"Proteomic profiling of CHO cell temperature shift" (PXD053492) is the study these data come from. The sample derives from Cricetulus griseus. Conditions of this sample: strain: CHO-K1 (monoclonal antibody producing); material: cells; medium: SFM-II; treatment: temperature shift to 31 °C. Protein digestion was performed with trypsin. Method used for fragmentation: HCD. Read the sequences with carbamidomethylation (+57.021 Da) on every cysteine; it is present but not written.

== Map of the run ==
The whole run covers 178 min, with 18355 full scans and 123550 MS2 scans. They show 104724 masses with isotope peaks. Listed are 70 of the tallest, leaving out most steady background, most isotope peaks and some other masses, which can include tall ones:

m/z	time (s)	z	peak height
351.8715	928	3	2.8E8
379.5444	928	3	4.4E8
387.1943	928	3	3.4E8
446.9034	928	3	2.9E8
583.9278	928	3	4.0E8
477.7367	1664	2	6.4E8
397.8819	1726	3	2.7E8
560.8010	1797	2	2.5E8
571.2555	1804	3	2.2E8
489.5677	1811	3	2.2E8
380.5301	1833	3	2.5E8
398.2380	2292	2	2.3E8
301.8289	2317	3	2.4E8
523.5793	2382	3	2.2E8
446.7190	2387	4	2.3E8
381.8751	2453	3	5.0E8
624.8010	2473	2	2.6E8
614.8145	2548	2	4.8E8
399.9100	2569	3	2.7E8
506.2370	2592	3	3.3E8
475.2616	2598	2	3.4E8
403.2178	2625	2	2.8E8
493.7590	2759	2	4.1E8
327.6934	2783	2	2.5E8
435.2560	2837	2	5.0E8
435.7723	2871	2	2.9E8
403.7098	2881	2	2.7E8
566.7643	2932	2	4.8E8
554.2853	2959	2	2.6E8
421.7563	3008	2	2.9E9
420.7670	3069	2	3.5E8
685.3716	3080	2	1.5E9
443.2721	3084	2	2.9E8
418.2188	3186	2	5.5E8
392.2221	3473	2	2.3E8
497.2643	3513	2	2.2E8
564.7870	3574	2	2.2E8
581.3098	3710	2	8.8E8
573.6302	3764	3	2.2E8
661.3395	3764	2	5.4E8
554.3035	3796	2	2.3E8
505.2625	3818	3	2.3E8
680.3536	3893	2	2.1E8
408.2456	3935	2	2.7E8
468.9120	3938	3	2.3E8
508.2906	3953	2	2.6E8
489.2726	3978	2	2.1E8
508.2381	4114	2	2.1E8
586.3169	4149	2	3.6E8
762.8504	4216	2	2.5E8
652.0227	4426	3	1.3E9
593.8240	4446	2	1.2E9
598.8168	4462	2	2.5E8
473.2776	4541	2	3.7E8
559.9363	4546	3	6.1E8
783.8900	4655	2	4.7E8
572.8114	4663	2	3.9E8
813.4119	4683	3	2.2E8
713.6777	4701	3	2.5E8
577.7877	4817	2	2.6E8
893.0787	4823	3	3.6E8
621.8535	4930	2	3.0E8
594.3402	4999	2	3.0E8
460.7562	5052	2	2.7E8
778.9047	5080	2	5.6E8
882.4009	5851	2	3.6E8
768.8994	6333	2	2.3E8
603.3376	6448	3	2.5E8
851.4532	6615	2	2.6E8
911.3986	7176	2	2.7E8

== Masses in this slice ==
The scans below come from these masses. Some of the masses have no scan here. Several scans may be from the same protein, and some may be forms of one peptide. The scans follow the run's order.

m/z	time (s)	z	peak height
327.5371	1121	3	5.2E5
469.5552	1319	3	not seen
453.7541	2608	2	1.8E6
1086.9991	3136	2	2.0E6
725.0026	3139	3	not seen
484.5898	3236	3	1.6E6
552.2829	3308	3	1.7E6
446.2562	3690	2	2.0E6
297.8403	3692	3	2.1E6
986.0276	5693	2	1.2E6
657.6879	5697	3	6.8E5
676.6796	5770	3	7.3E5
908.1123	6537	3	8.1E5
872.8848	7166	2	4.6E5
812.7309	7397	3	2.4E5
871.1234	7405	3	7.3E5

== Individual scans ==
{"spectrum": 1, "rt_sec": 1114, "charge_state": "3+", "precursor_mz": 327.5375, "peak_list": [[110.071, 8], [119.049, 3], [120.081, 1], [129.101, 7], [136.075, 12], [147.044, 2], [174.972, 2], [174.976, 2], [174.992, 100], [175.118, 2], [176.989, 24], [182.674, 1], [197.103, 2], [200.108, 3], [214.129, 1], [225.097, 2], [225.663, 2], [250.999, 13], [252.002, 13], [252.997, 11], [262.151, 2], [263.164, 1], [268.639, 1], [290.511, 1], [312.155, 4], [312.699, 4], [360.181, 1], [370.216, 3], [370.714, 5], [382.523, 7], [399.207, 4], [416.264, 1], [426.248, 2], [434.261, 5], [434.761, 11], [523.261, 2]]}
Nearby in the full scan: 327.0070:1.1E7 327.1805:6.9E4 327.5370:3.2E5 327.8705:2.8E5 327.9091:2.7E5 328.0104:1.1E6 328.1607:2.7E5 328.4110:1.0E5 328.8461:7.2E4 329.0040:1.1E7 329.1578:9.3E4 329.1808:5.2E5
Rank 1: IKDVPRPR
Match confidence: 90%
Source protein: NADPH:adrenodoxin oxidoreductase, mitochondrial (Fdxr, A0A8C2LAK7)
Identified fragments:
- y(1), 175.118
- y(4)(2+), 263.164
- y(5)(2+), 312.699
- y(6)(2+), 370.216
- y(7)(2+), 434.261

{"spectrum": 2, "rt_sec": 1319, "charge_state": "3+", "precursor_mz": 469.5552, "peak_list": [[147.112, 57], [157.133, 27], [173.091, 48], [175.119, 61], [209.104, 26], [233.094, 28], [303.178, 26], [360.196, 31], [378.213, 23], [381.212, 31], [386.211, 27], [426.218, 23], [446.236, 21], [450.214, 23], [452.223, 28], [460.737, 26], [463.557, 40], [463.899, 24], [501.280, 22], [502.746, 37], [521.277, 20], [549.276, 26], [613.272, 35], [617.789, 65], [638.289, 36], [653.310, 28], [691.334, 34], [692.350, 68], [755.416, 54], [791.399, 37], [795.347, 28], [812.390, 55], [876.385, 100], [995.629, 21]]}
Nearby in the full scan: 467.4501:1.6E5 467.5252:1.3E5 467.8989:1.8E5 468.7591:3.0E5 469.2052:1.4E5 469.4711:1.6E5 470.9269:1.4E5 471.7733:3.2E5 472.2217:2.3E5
Rank 1: TATEKPGM[Oxidation]EEAAR
Match confidence: 99%
Source protein: NADPH:adrenodoxin oxidoreductase, mitochondrial (Fdxr, A0A8C2LAK7)
Identified fragments:
- y(1), 175.119
- y(4), 446.236
- y(8), 876.385
- y(9)(2+), 502.746
- y(11)(2+), 617.789
- y(12)(2+), 653.310
- b(2), 173.091
- y(8)-64, 812.390
- prec-18(3+), 463.557

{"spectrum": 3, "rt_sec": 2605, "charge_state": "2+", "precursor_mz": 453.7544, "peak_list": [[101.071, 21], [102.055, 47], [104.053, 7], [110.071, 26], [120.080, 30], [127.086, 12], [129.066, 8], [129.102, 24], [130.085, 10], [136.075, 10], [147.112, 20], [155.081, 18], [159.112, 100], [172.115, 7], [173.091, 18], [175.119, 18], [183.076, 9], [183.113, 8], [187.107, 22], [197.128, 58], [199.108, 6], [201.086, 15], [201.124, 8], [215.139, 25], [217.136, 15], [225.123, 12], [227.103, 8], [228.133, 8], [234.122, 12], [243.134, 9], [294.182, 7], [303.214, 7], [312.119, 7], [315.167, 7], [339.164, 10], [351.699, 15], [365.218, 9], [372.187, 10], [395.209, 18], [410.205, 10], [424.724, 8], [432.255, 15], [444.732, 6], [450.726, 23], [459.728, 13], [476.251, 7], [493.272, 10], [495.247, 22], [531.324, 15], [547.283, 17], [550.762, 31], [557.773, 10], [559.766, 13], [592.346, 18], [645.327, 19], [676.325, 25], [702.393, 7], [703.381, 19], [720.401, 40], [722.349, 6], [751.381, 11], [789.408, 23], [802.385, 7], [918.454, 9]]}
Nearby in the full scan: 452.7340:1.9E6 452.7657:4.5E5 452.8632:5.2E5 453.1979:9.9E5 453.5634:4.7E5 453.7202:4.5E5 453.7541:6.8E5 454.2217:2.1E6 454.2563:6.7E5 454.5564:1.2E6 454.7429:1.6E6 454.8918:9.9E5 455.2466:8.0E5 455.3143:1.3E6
Rank 1: AEVLQAFK picked at isotope +1
Match confidence: 75%
Also possible: something else (confidence 25%)
Identified fragments:
- y(1), 147.112
- y(2), 294.182
- y(3), 365.218
- y(4), 493.272
- b(2), 201.086
- y(1)-18, 129.102
- y(1)-17, 130.085
- y(4)-17, 476.251
- b(2)-18, 183.076
- a(2), 173.091
- immonium Q, 101.071
- immonium E, 102.055
- immonium F, 120.080

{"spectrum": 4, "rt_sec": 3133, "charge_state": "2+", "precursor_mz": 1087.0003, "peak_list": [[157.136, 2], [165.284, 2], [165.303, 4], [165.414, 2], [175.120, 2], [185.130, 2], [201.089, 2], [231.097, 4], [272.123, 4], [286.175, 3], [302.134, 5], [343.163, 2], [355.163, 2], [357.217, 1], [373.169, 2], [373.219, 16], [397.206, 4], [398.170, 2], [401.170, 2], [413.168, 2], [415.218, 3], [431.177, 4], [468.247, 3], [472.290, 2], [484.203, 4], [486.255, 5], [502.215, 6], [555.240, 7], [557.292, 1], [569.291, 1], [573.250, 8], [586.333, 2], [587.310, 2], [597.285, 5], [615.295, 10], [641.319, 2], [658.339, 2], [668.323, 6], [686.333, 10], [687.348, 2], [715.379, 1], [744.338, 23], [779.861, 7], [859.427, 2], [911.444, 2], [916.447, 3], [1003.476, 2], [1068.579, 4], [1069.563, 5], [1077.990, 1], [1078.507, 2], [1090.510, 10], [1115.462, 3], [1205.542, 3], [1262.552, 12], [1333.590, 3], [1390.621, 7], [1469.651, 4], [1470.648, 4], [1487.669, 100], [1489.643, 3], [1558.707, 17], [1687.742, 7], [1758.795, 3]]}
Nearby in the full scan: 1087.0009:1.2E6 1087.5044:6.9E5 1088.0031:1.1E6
Rank 1: AITEAEAPGAGDSSGGSENVPTR
Match confidence: 99%
Source protein: tRNA (34-2'-O)-methyltransferase regulator WDR6 (Wdr6, A0A8C2MPW1)
Identified fragments:
- y(1), 175.120
- y(3), 373.219
- y(4), 472.290
- y(5), 586.333
- y(6), 715.379
- y(8), 859.427
- y(9), 916.447
- y(10), 1003.476
- y(11), 1090.510
- y(12), 1205.542
- y(13), 1262.552
- y(14), 1333.590
- y(15), 1390.621
- y(16), 1487.669
- y(16)(2+), 744.338
- y(17), 1558.707
- y(17)(2+), 779.861
- y(18), 1687.742
- y(19), 1758.795
- b(2), 185.130
- b(3), 286.175
- b(4), 415.218
- b(5), 486.255
- b(6), 615.295
- b(7), 686.333
- b(10), 911.444
- y(16)-18, 1469.651
- y(16)-17, 1470.648
- b(4)-18, 397.206
- b(5)-18, 468.247
- b(6)-18, 597.285
- b(7)-18, 668.323
- a(2), 157.136
- a(7), 658.339
- prec-18(2+), 1077.990
- prec-17(2+), 1078.507
- int. TE, 231.097
- int. AEA, 272.123
- int. TEA, 302.134
- int. ENV, 343.163
- int. EAPG, 355.163
- int. TEAE, 431.177

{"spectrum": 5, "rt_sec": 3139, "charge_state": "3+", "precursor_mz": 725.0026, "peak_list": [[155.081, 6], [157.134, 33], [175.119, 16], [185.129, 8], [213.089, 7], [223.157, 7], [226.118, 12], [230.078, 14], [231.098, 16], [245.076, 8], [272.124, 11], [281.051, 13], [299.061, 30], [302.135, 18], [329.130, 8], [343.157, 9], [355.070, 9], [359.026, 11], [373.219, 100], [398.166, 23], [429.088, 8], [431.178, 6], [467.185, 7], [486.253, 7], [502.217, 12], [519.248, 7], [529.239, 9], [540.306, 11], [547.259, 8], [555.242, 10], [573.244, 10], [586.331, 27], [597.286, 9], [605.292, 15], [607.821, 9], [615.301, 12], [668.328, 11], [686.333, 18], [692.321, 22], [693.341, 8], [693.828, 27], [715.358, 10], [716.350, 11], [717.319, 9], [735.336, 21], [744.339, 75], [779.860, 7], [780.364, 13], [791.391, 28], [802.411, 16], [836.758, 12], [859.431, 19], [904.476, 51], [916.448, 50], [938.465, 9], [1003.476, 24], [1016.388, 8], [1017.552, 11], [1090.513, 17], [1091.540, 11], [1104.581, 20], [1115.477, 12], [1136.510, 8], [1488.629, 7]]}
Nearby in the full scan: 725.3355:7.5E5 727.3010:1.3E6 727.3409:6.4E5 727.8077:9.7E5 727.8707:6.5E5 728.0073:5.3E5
Same neutral mass as scan 4, at another charge and at about the same time. The peaks in common include scan 4's y(3), y(5), y(8), y(9), y(10), y(11), y(16)(2+) and y(17)(2+).
Rank 1: AITEAEAPGAGDSSGGSENVPTR
Match confidence: 99%
Source protein: tRNA (34-2'-O)-methyltransferase regulator WDR6 (Wdr6, A0A8C2MPW1)
Identified fragments:
- y(1), 175.119
- y(3), 373.219
- y(5), 586.331
- y(7), 802.411
- y(8), 859.431
- y(9), 916.448
- y(10), 1003.476
- y(11), 1090.513
- y(16)(2+), 744.339
- y(17)(2+), 779.860
- b(2), 185.129
- b(5), 486.253
- b(6), 615.301
- b(7), 686.333
- y(16)-18(2+), 735.336
- b(6)-18, 597.286
- b(7)-18, 668.328
- a(2), 157.134
- int. PG, 155.081
- int. TE-18, 213.089
- int. APG, 226.118
- int. TE, 231.098
- int. AEA, 272.124
- int. TEA, 302.135
- int. PGAGD, 398.166
- int. TEAE, 431.178
- y(17)(2+) iso1, 780.364

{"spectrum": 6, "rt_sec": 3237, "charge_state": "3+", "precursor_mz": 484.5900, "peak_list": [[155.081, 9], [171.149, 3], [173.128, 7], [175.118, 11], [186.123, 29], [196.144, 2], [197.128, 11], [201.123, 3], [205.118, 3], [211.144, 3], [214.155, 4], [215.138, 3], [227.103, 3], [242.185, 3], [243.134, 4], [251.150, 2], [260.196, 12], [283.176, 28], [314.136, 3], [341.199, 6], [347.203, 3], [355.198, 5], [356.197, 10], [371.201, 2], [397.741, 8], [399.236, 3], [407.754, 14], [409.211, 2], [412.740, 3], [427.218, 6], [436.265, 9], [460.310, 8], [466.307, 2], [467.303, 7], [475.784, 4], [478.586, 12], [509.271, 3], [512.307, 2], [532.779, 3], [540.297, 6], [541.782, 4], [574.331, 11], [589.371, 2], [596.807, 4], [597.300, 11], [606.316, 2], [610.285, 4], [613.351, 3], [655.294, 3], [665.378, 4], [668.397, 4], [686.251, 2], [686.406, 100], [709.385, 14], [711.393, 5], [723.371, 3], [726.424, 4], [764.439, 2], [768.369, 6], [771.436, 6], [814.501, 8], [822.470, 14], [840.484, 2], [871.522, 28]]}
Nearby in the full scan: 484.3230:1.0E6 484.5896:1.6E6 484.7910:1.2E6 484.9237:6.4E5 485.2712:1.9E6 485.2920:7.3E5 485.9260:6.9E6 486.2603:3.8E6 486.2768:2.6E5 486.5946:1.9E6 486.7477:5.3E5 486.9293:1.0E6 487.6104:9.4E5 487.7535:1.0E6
Rank 1: QLQEEIHNITAR
Match confidence: 99%
Source protein: GRIP and coiled-coil domain-containing protein 2 (Gcc2, A0A8C2MZJ5)
Identified fragments:
- y(1), 175.118
- y(3), 347.203
- y(5), 574.331
- y(6), 711.393
- y(6)(2+), 356.197
- y(7)(2+), 412.740
- y(9)(2+), 541.782
- y(9)-18(2+), 532.779
- y(10)-18(2+), 596.807
- y(10)-17(2+), 597.300
- b(5)-18, 610.285
- b(6)-18, 723.371
- a(2), 214.155
- prec-18(3+), 478.586

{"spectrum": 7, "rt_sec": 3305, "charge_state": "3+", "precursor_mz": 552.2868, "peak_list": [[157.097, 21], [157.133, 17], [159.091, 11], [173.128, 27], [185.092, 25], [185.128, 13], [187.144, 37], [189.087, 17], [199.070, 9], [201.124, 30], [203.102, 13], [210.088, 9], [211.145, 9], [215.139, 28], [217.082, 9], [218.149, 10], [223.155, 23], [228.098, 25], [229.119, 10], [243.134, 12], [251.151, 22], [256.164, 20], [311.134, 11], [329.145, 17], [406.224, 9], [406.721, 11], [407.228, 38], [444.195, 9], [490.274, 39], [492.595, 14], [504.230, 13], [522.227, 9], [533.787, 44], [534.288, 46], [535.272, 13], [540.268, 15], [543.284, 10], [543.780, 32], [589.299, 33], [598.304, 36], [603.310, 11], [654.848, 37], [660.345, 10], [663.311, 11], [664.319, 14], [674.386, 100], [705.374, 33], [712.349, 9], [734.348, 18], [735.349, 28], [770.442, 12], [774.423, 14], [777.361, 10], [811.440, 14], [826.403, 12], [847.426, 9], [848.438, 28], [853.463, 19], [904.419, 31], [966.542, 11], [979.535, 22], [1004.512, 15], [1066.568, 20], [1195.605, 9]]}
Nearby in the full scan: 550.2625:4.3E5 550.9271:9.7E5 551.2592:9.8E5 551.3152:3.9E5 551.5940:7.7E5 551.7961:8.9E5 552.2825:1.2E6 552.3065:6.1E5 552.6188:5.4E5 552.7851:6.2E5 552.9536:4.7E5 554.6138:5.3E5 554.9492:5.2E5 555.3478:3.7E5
Rank 1: GSTTLESPAHPGLPYK
Match confidence: 99%
Source protein: tRNA (34-2'-O)-methyltransferase regulator WDR6 (Wdr6, A0A8C2MPW1)
Identified fragments:
- y(3), 407.228
- y(6), 674.386
- y(7), 811.440
- y(7)(2+), 406.224
- y(9), 979.535
- y(9)(2+), 490.274
- y(10), 1066.568
- y(10)(2+), 533.787
- y(11), 1195.605
- y(11)(2+), 598.304
- y(12)(2+), 654.848
- y(13)(2+), 705.374
- y(11)-18(2+), 589.299
- b(3)-18, 228.098
- b(4)-18, 329.145
- b(9)-18, 826.403
- y(10)(2+) iso1, 534.288

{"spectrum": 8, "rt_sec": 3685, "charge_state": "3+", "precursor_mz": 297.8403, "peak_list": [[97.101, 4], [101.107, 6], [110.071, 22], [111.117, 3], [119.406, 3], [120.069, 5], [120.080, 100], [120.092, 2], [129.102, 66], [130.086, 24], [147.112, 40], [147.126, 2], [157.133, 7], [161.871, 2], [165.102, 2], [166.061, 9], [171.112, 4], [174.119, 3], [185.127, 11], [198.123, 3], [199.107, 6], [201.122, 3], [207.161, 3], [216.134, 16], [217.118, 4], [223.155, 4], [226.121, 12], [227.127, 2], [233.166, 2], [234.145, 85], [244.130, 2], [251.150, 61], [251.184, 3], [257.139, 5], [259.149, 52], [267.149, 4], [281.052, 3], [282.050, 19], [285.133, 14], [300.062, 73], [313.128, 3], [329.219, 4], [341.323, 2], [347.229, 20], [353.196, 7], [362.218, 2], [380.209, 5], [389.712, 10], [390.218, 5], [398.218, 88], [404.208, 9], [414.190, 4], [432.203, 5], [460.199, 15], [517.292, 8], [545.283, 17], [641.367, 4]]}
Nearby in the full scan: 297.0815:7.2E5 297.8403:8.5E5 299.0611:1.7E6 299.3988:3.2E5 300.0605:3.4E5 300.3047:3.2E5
Rank 1: IHFFLSK
Match confidence: 99%
Source protein: Protein DEK (A0A8C2LGP8)
Identified fragments:
- y(1), 147.112
- y(2), 234.145
- y(3), 347.229
- y(3)(2+), 174.119
- y(5), 641.367
- y(6)(2+), 389.712
- b(2), 251.150
- b(3), 398.218
- b(4), 545.283
- y(1)-18, 129.102
- y(1)-17, 130.086
- y(2)-18, 216.134
- y(2)-17, 217.118
- y(3)-18, 329.219
- b(3)-18, 380.209
- a(2), 223.155
- a(4), 517.292
- int. LS, 201.122
- int. HF-28, 257.139
- int. HF, 285.133
- int. HFF, 432.203
- immonium K, 101.107
- immonium H, 110.071
- immonium F, 120.080

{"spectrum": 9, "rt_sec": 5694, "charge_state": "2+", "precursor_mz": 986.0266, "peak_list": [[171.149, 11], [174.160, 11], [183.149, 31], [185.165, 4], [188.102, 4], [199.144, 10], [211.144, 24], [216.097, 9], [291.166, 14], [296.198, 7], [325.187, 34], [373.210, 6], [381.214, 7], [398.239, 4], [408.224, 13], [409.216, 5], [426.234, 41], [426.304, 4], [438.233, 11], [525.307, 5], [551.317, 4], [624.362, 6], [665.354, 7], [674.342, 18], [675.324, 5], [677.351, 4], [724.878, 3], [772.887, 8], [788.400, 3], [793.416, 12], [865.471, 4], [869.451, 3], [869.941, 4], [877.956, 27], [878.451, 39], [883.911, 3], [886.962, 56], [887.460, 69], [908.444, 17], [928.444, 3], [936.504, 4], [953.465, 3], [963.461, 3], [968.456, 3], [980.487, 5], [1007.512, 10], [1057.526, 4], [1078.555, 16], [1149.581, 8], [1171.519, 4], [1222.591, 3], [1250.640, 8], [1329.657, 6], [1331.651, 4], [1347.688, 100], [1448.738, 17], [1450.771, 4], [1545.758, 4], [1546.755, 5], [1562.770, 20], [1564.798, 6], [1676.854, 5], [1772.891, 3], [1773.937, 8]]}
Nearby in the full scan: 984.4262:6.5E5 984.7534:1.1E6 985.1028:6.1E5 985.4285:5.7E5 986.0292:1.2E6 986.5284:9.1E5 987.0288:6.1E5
Rank 1: VVPINTPTAAVDQNLFSGK
Match confidence: 99%
Source protein: tRNA (34-2'-O)-methyltransferase regulator WDR6 (Wdr6, A0A8C2MPW1)
Identified fragments:
- y(3), 291.166
- y(4), 438.233
- y(5), 551.317
- y(6), 665.354
- y(7), 793.416
- y(8), 908.444
- y(9), 1007.512
- y(10), 1078.555
- y(11), 1149.581
- y(12), 1250.640
- y(13), 1347.688
- y(13)(2+), 674.342
- y(14), 1448.738
- y(14)(2+), 724.878
- y(15), 1562.770
- y(17), 1772.891
- y(17)(2+), 886.962
- y(18)(2+), 936.504
- b(2), 199.144
- b(3), 296.198
- b(6), 624.362
- y(13)-18, 1329.657
- y(15)-17, 1545.758
- y(15)-18(2+), 772.887
- y(17)-18(2+), 877.956
- y(17)-17(2+), 878.451
- a(2), 171.149
- int. PI-28, 183.149
- int. NT-28, 188.102
- int. PI, 211.144
- int. NT, 216.097
- int. PIN, 325.187
- int. PINT, 426.234
- y(17)(2+) iso1, 887.460
- y(15)-17 iso1, 1546.755

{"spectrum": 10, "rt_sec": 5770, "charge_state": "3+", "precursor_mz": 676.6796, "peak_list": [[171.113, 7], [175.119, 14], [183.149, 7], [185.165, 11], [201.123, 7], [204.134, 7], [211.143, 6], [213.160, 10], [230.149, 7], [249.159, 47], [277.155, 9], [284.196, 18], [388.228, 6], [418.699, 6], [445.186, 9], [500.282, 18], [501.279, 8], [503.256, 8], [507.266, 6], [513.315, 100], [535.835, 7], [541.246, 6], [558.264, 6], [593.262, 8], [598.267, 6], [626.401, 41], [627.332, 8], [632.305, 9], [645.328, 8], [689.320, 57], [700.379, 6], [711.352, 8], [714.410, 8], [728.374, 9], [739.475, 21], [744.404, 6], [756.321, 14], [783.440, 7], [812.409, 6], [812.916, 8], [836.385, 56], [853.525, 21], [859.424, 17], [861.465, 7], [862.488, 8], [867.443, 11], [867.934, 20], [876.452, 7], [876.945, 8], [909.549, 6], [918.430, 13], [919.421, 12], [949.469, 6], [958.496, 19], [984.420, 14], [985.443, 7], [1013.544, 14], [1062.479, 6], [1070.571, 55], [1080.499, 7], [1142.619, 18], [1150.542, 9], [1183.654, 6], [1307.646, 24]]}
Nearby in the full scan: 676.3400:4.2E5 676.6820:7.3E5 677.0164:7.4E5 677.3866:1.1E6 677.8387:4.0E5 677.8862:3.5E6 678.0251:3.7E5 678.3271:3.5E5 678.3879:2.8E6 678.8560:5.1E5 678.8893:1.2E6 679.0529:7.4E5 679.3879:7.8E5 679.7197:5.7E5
Rank 1: YLQSTKPIIDLYEEMGK
Match confidence: 80%
Also possible: something else (confidence 20%)
Source protein: UMP-CMP kinase (Cmpk1, A0A9J7FEN5), if the peptide is right
Identified fragments:
- y(2), 204.134
- y(5), 593.262
- y(6), 756.321
- y(8), 984.420
- y(11), 1307.646
- y(14)(2+), 812.409
- y(15)(2+), 876.452
- b(2), 277.155
- y(9)-17, 1080.499
- y(11)-18(2+), 645.328
- y(15)-18(2+), 867.443
- y(15)-17(2+), 867.934
- b(10)-17, 1142.619
- a(2), 249.159
- y(14)(2+) iso1, 812.916

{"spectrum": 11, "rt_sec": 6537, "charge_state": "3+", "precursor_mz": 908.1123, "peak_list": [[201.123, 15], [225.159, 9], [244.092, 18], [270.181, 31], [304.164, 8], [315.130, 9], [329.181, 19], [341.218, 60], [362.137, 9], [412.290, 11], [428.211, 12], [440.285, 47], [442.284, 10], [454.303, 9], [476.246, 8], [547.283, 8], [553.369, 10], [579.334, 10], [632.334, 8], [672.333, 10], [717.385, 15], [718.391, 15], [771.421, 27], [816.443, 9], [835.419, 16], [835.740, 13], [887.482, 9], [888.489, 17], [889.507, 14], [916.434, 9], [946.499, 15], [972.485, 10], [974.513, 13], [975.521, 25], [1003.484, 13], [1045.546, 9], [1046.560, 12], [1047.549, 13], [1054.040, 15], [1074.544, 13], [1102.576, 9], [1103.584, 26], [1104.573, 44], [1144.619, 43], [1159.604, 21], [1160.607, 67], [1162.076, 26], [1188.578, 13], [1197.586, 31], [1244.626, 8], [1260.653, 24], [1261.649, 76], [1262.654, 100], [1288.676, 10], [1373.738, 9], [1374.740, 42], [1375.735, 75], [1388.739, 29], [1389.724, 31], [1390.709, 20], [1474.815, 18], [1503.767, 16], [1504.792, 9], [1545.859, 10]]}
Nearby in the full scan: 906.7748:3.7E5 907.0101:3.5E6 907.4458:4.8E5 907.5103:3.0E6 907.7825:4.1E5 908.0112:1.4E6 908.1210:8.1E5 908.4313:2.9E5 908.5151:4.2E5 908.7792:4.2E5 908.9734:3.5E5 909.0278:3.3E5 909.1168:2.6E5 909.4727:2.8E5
Rank 1: SLQADTTN[Deamidated]TDTALTTLEEALAEKER
Match confidence: 75%
Also possible: something else (confidence 25%)
Source protein: ELKS/RAB6-interacting/CAST family member 1 (Erc1, A0A8C2LJ59), if the peptide is right
Identified fragments:
- y(2), 304.164
- y(5), 632.334
- y(7), 816.443
- y(9), 1074.544
- y(11), 1288.676
- y(12), 1389.724
- y(18)(2+), 1003.484
- y(19)(2+), 1054.040
- y(21)(2+), 1162.076
- y(22)(2+), 1197.586
- b(2), 201.123
- b(3), 329.181
- y(22)-18(2+), 1188.578

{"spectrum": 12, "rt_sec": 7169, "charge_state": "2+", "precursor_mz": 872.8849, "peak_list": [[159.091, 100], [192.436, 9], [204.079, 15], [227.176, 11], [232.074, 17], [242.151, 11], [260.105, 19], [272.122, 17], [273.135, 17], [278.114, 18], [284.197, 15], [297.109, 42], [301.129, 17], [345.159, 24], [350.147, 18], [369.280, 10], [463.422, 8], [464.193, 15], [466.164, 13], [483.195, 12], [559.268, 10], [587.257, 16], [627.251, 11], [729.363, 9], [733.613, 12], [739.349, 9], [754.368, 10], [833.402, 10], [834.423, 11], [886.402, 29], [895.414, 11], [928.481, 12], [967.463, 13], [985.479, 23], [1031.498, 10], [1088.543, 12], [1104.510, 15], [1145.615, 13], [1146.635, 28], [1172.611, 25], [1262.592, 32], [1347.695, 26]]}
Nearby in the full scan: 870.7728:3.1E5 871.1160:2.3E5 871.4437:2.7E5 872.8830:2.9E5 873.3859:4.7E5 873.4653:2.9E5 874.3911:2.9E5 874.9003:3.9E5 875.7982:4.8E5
Rank 1: CALGGQGLEVYNWYD
Match confidence: 99%
Source protein: tRNA (34-2'-O)-methyltransferase regulator WDR6 (Wdr6, A0A8C2MPW1)
Identified fragments:
- y(2), 297.109
- y(3), 483.195
- b(2), 232.074
- b(3), 345.159
- b(6), 587.257
- b(9), 886.402
- b(10), 985.479
- b(12), 1262.592
- b(7)-17, 627.251
- b(8)-18, 739.349
- b(10)-18, 967.463
- a(2), 204.079
- a(6), 559.268
- int. ALG, 242.151
- int. NW-28, 273.135
- int. YN, 278.114
- int. NW, 301.129
- int. YNW, 464.193
- immonium W, 159.091

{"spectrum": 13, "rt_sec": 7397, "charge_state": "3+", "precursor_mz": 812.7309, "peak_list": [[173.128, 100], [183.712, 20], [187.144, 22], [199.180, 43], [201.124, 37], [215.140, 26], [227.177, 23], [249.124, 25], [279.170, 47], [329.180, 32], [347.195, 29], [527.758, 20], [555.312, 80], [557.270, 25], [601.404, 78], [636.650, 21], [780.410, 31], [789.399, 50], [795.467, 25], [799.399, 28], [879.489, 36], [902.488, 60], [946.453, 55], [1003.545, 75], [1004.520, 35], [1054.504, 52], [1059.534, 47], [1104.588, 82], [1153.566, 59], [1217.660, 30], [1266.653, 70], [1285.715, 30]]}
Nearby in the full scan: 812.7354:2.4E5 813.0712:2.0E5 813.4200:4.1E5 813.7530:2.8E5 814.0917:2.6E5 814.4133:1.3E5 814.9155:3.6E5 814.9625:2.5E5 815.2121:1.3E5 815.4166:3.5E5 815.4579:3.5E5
Rank 1: SLQADTTNTDTALTTLEEALAEK
Match confidence: 90%
Source protein: ELKS/RAB6-interacting/CAST family member 1 (Erc1, A0A8C2LJ59)
Identified fragments:
- y(3), 347.195
- y(7), 789.399
- y(8), 902.488
- y(9), 1003.545
- y(10), 1104.588
- y(11), 1217.660
- y(20)(2+), 1054.504
- b(2), 201.124
- b(3), 329.180
- a(2), 173.128
Apparently also in the isolation window: FHGILDQGEGVLIIFDEPPVDK [z=3] - y(5) 555.312, y(8) 946.453, y(9) 1059.534, b(11) 1153.566, b(12) 1266.653, y(11) 1285.715

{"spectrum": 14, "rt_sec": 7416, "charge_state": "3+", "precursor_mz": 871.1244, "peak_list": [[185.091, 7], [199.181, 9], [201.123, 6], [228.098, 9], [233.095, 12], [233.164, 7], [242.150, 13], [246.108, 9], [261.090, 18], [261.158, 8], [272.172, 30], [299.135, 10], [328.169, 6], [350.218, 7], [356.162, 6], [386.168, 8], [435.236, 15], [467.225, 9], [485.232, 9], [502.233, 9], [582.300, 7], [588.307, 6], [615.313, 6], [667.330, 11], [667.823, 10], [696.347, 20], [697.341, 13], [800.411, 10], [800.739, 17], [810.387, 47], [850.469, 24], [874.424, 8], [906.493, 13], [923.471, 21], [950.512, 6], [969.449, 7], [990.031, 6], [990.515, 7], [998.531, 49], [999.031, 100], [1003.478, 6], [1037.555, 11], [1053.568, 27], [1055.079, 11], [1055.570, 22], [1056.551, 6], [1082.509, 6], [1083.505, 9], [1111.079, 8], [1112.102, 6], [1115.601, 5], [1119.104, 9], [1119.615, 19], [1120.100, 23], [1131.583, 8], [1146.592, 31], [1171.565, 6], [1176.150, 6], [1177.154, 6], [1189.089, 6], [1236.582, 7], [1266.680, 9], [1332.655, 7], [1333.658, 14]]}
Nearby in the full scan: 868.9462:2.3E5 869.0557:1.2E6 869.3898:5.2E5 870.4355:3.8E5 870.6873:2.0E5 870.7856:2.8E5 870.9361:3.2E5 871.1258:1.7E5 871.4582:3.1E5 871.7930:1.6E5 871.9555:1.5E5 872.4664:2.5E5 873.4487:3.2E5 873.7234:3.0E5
Rank 1: EMIQLPGTRPILDPSNFLGLQDR picked at isotope +1
Match confidence: 30%
Also possible: something else (confidence 70%)
Source protein: NADPH:adrenodoxin oxidoreductase, mitochondrial (Fdxr, A0A8C2LAK7), if the peptide is right
Identified fragments:
- y(5), 588.307
- y(10), 1146.592
- y(18)(2+), 998.531
- y(19)(2+), 1055.079
- y(20)(2+), 1119.104
- b(2), 261.090
- b(4), 502.233
- b(5), 615.313
- y(18)-17(2+), 990.031
- b(3)-18, 356.162
- a(2), 233.095
- y(18)(2+) iso1, 999.031
- y(20)(2+) iso1, 1119.615

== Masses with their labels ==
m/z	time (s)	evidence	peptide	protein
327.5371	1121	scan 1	IKDVPRPR	Fdxr
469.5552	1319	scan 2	TATEKPGM[Oxidation]EEAAR	Fdxr
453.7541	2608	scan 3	AEVLQAFK picked at isotope +1 (uncertain)	-
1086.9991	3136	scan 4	AITEAEAPGAGDSSGGSENVPTR	Wdr6
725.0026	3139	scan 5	AITEAEAPGAGDSSGGSENVPTR	Wdr6
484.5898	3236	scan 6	QLQEEIHNITAR	Gcc2
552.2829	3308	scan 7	GSTTLESPAHPGLPYK	Wdr6
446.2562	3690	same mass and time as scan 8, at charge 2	IHFFLSK	Protein DEK (A0A8C2LGP8)
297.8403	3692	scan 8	IHFFLSK	Protein DEK (A0A8C2LGP8)
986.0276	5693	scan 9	VVPINTPTAAVDQNLFSGK	Wdr6
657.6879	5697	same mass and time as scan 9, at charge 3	VVPINTPTAAVDQNLFSGK	Wdr6
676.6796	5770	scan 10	YLQSTKPIIDLYEEMGK (uncertain)	Cmpk1, if the peptide is right
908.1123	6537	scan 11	SLQADTTN[Deamidated]TDTALTTLEEALAEKER (uncertain)	Erc1, if the peptide is right
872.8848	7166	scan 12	CALGGQGLEVYNWYD	Wdr6
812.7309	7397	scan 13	SLQADTTNTDTALTTLEEALAEK	Erc1
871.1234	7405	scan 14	EMIQLPGTRPILDPSNFLGLQDR picked at isotope +1 (only a guess)	Fdxr, if the peptide is right

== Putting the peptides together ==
- Scans 1 and 2: 2 peptides of NADPH:adrenodoxin oxidoreductase, mitochondrial (Fdxr, A0A8C2LAK7). These scans cover residues 268-275 and 285-297 of its 493 residues. Scan 14 may belong here too.
- Scans 4, 5, 7, 9 and 12: 4 peptides of tRNA (34-2'-O)-methyltransferase regulator WDR6 (Wdr6, A0A8C2MPW1). These scans cover residues 419-437, 534-556, 955-970 and 1109-1123 of its 1123 residues.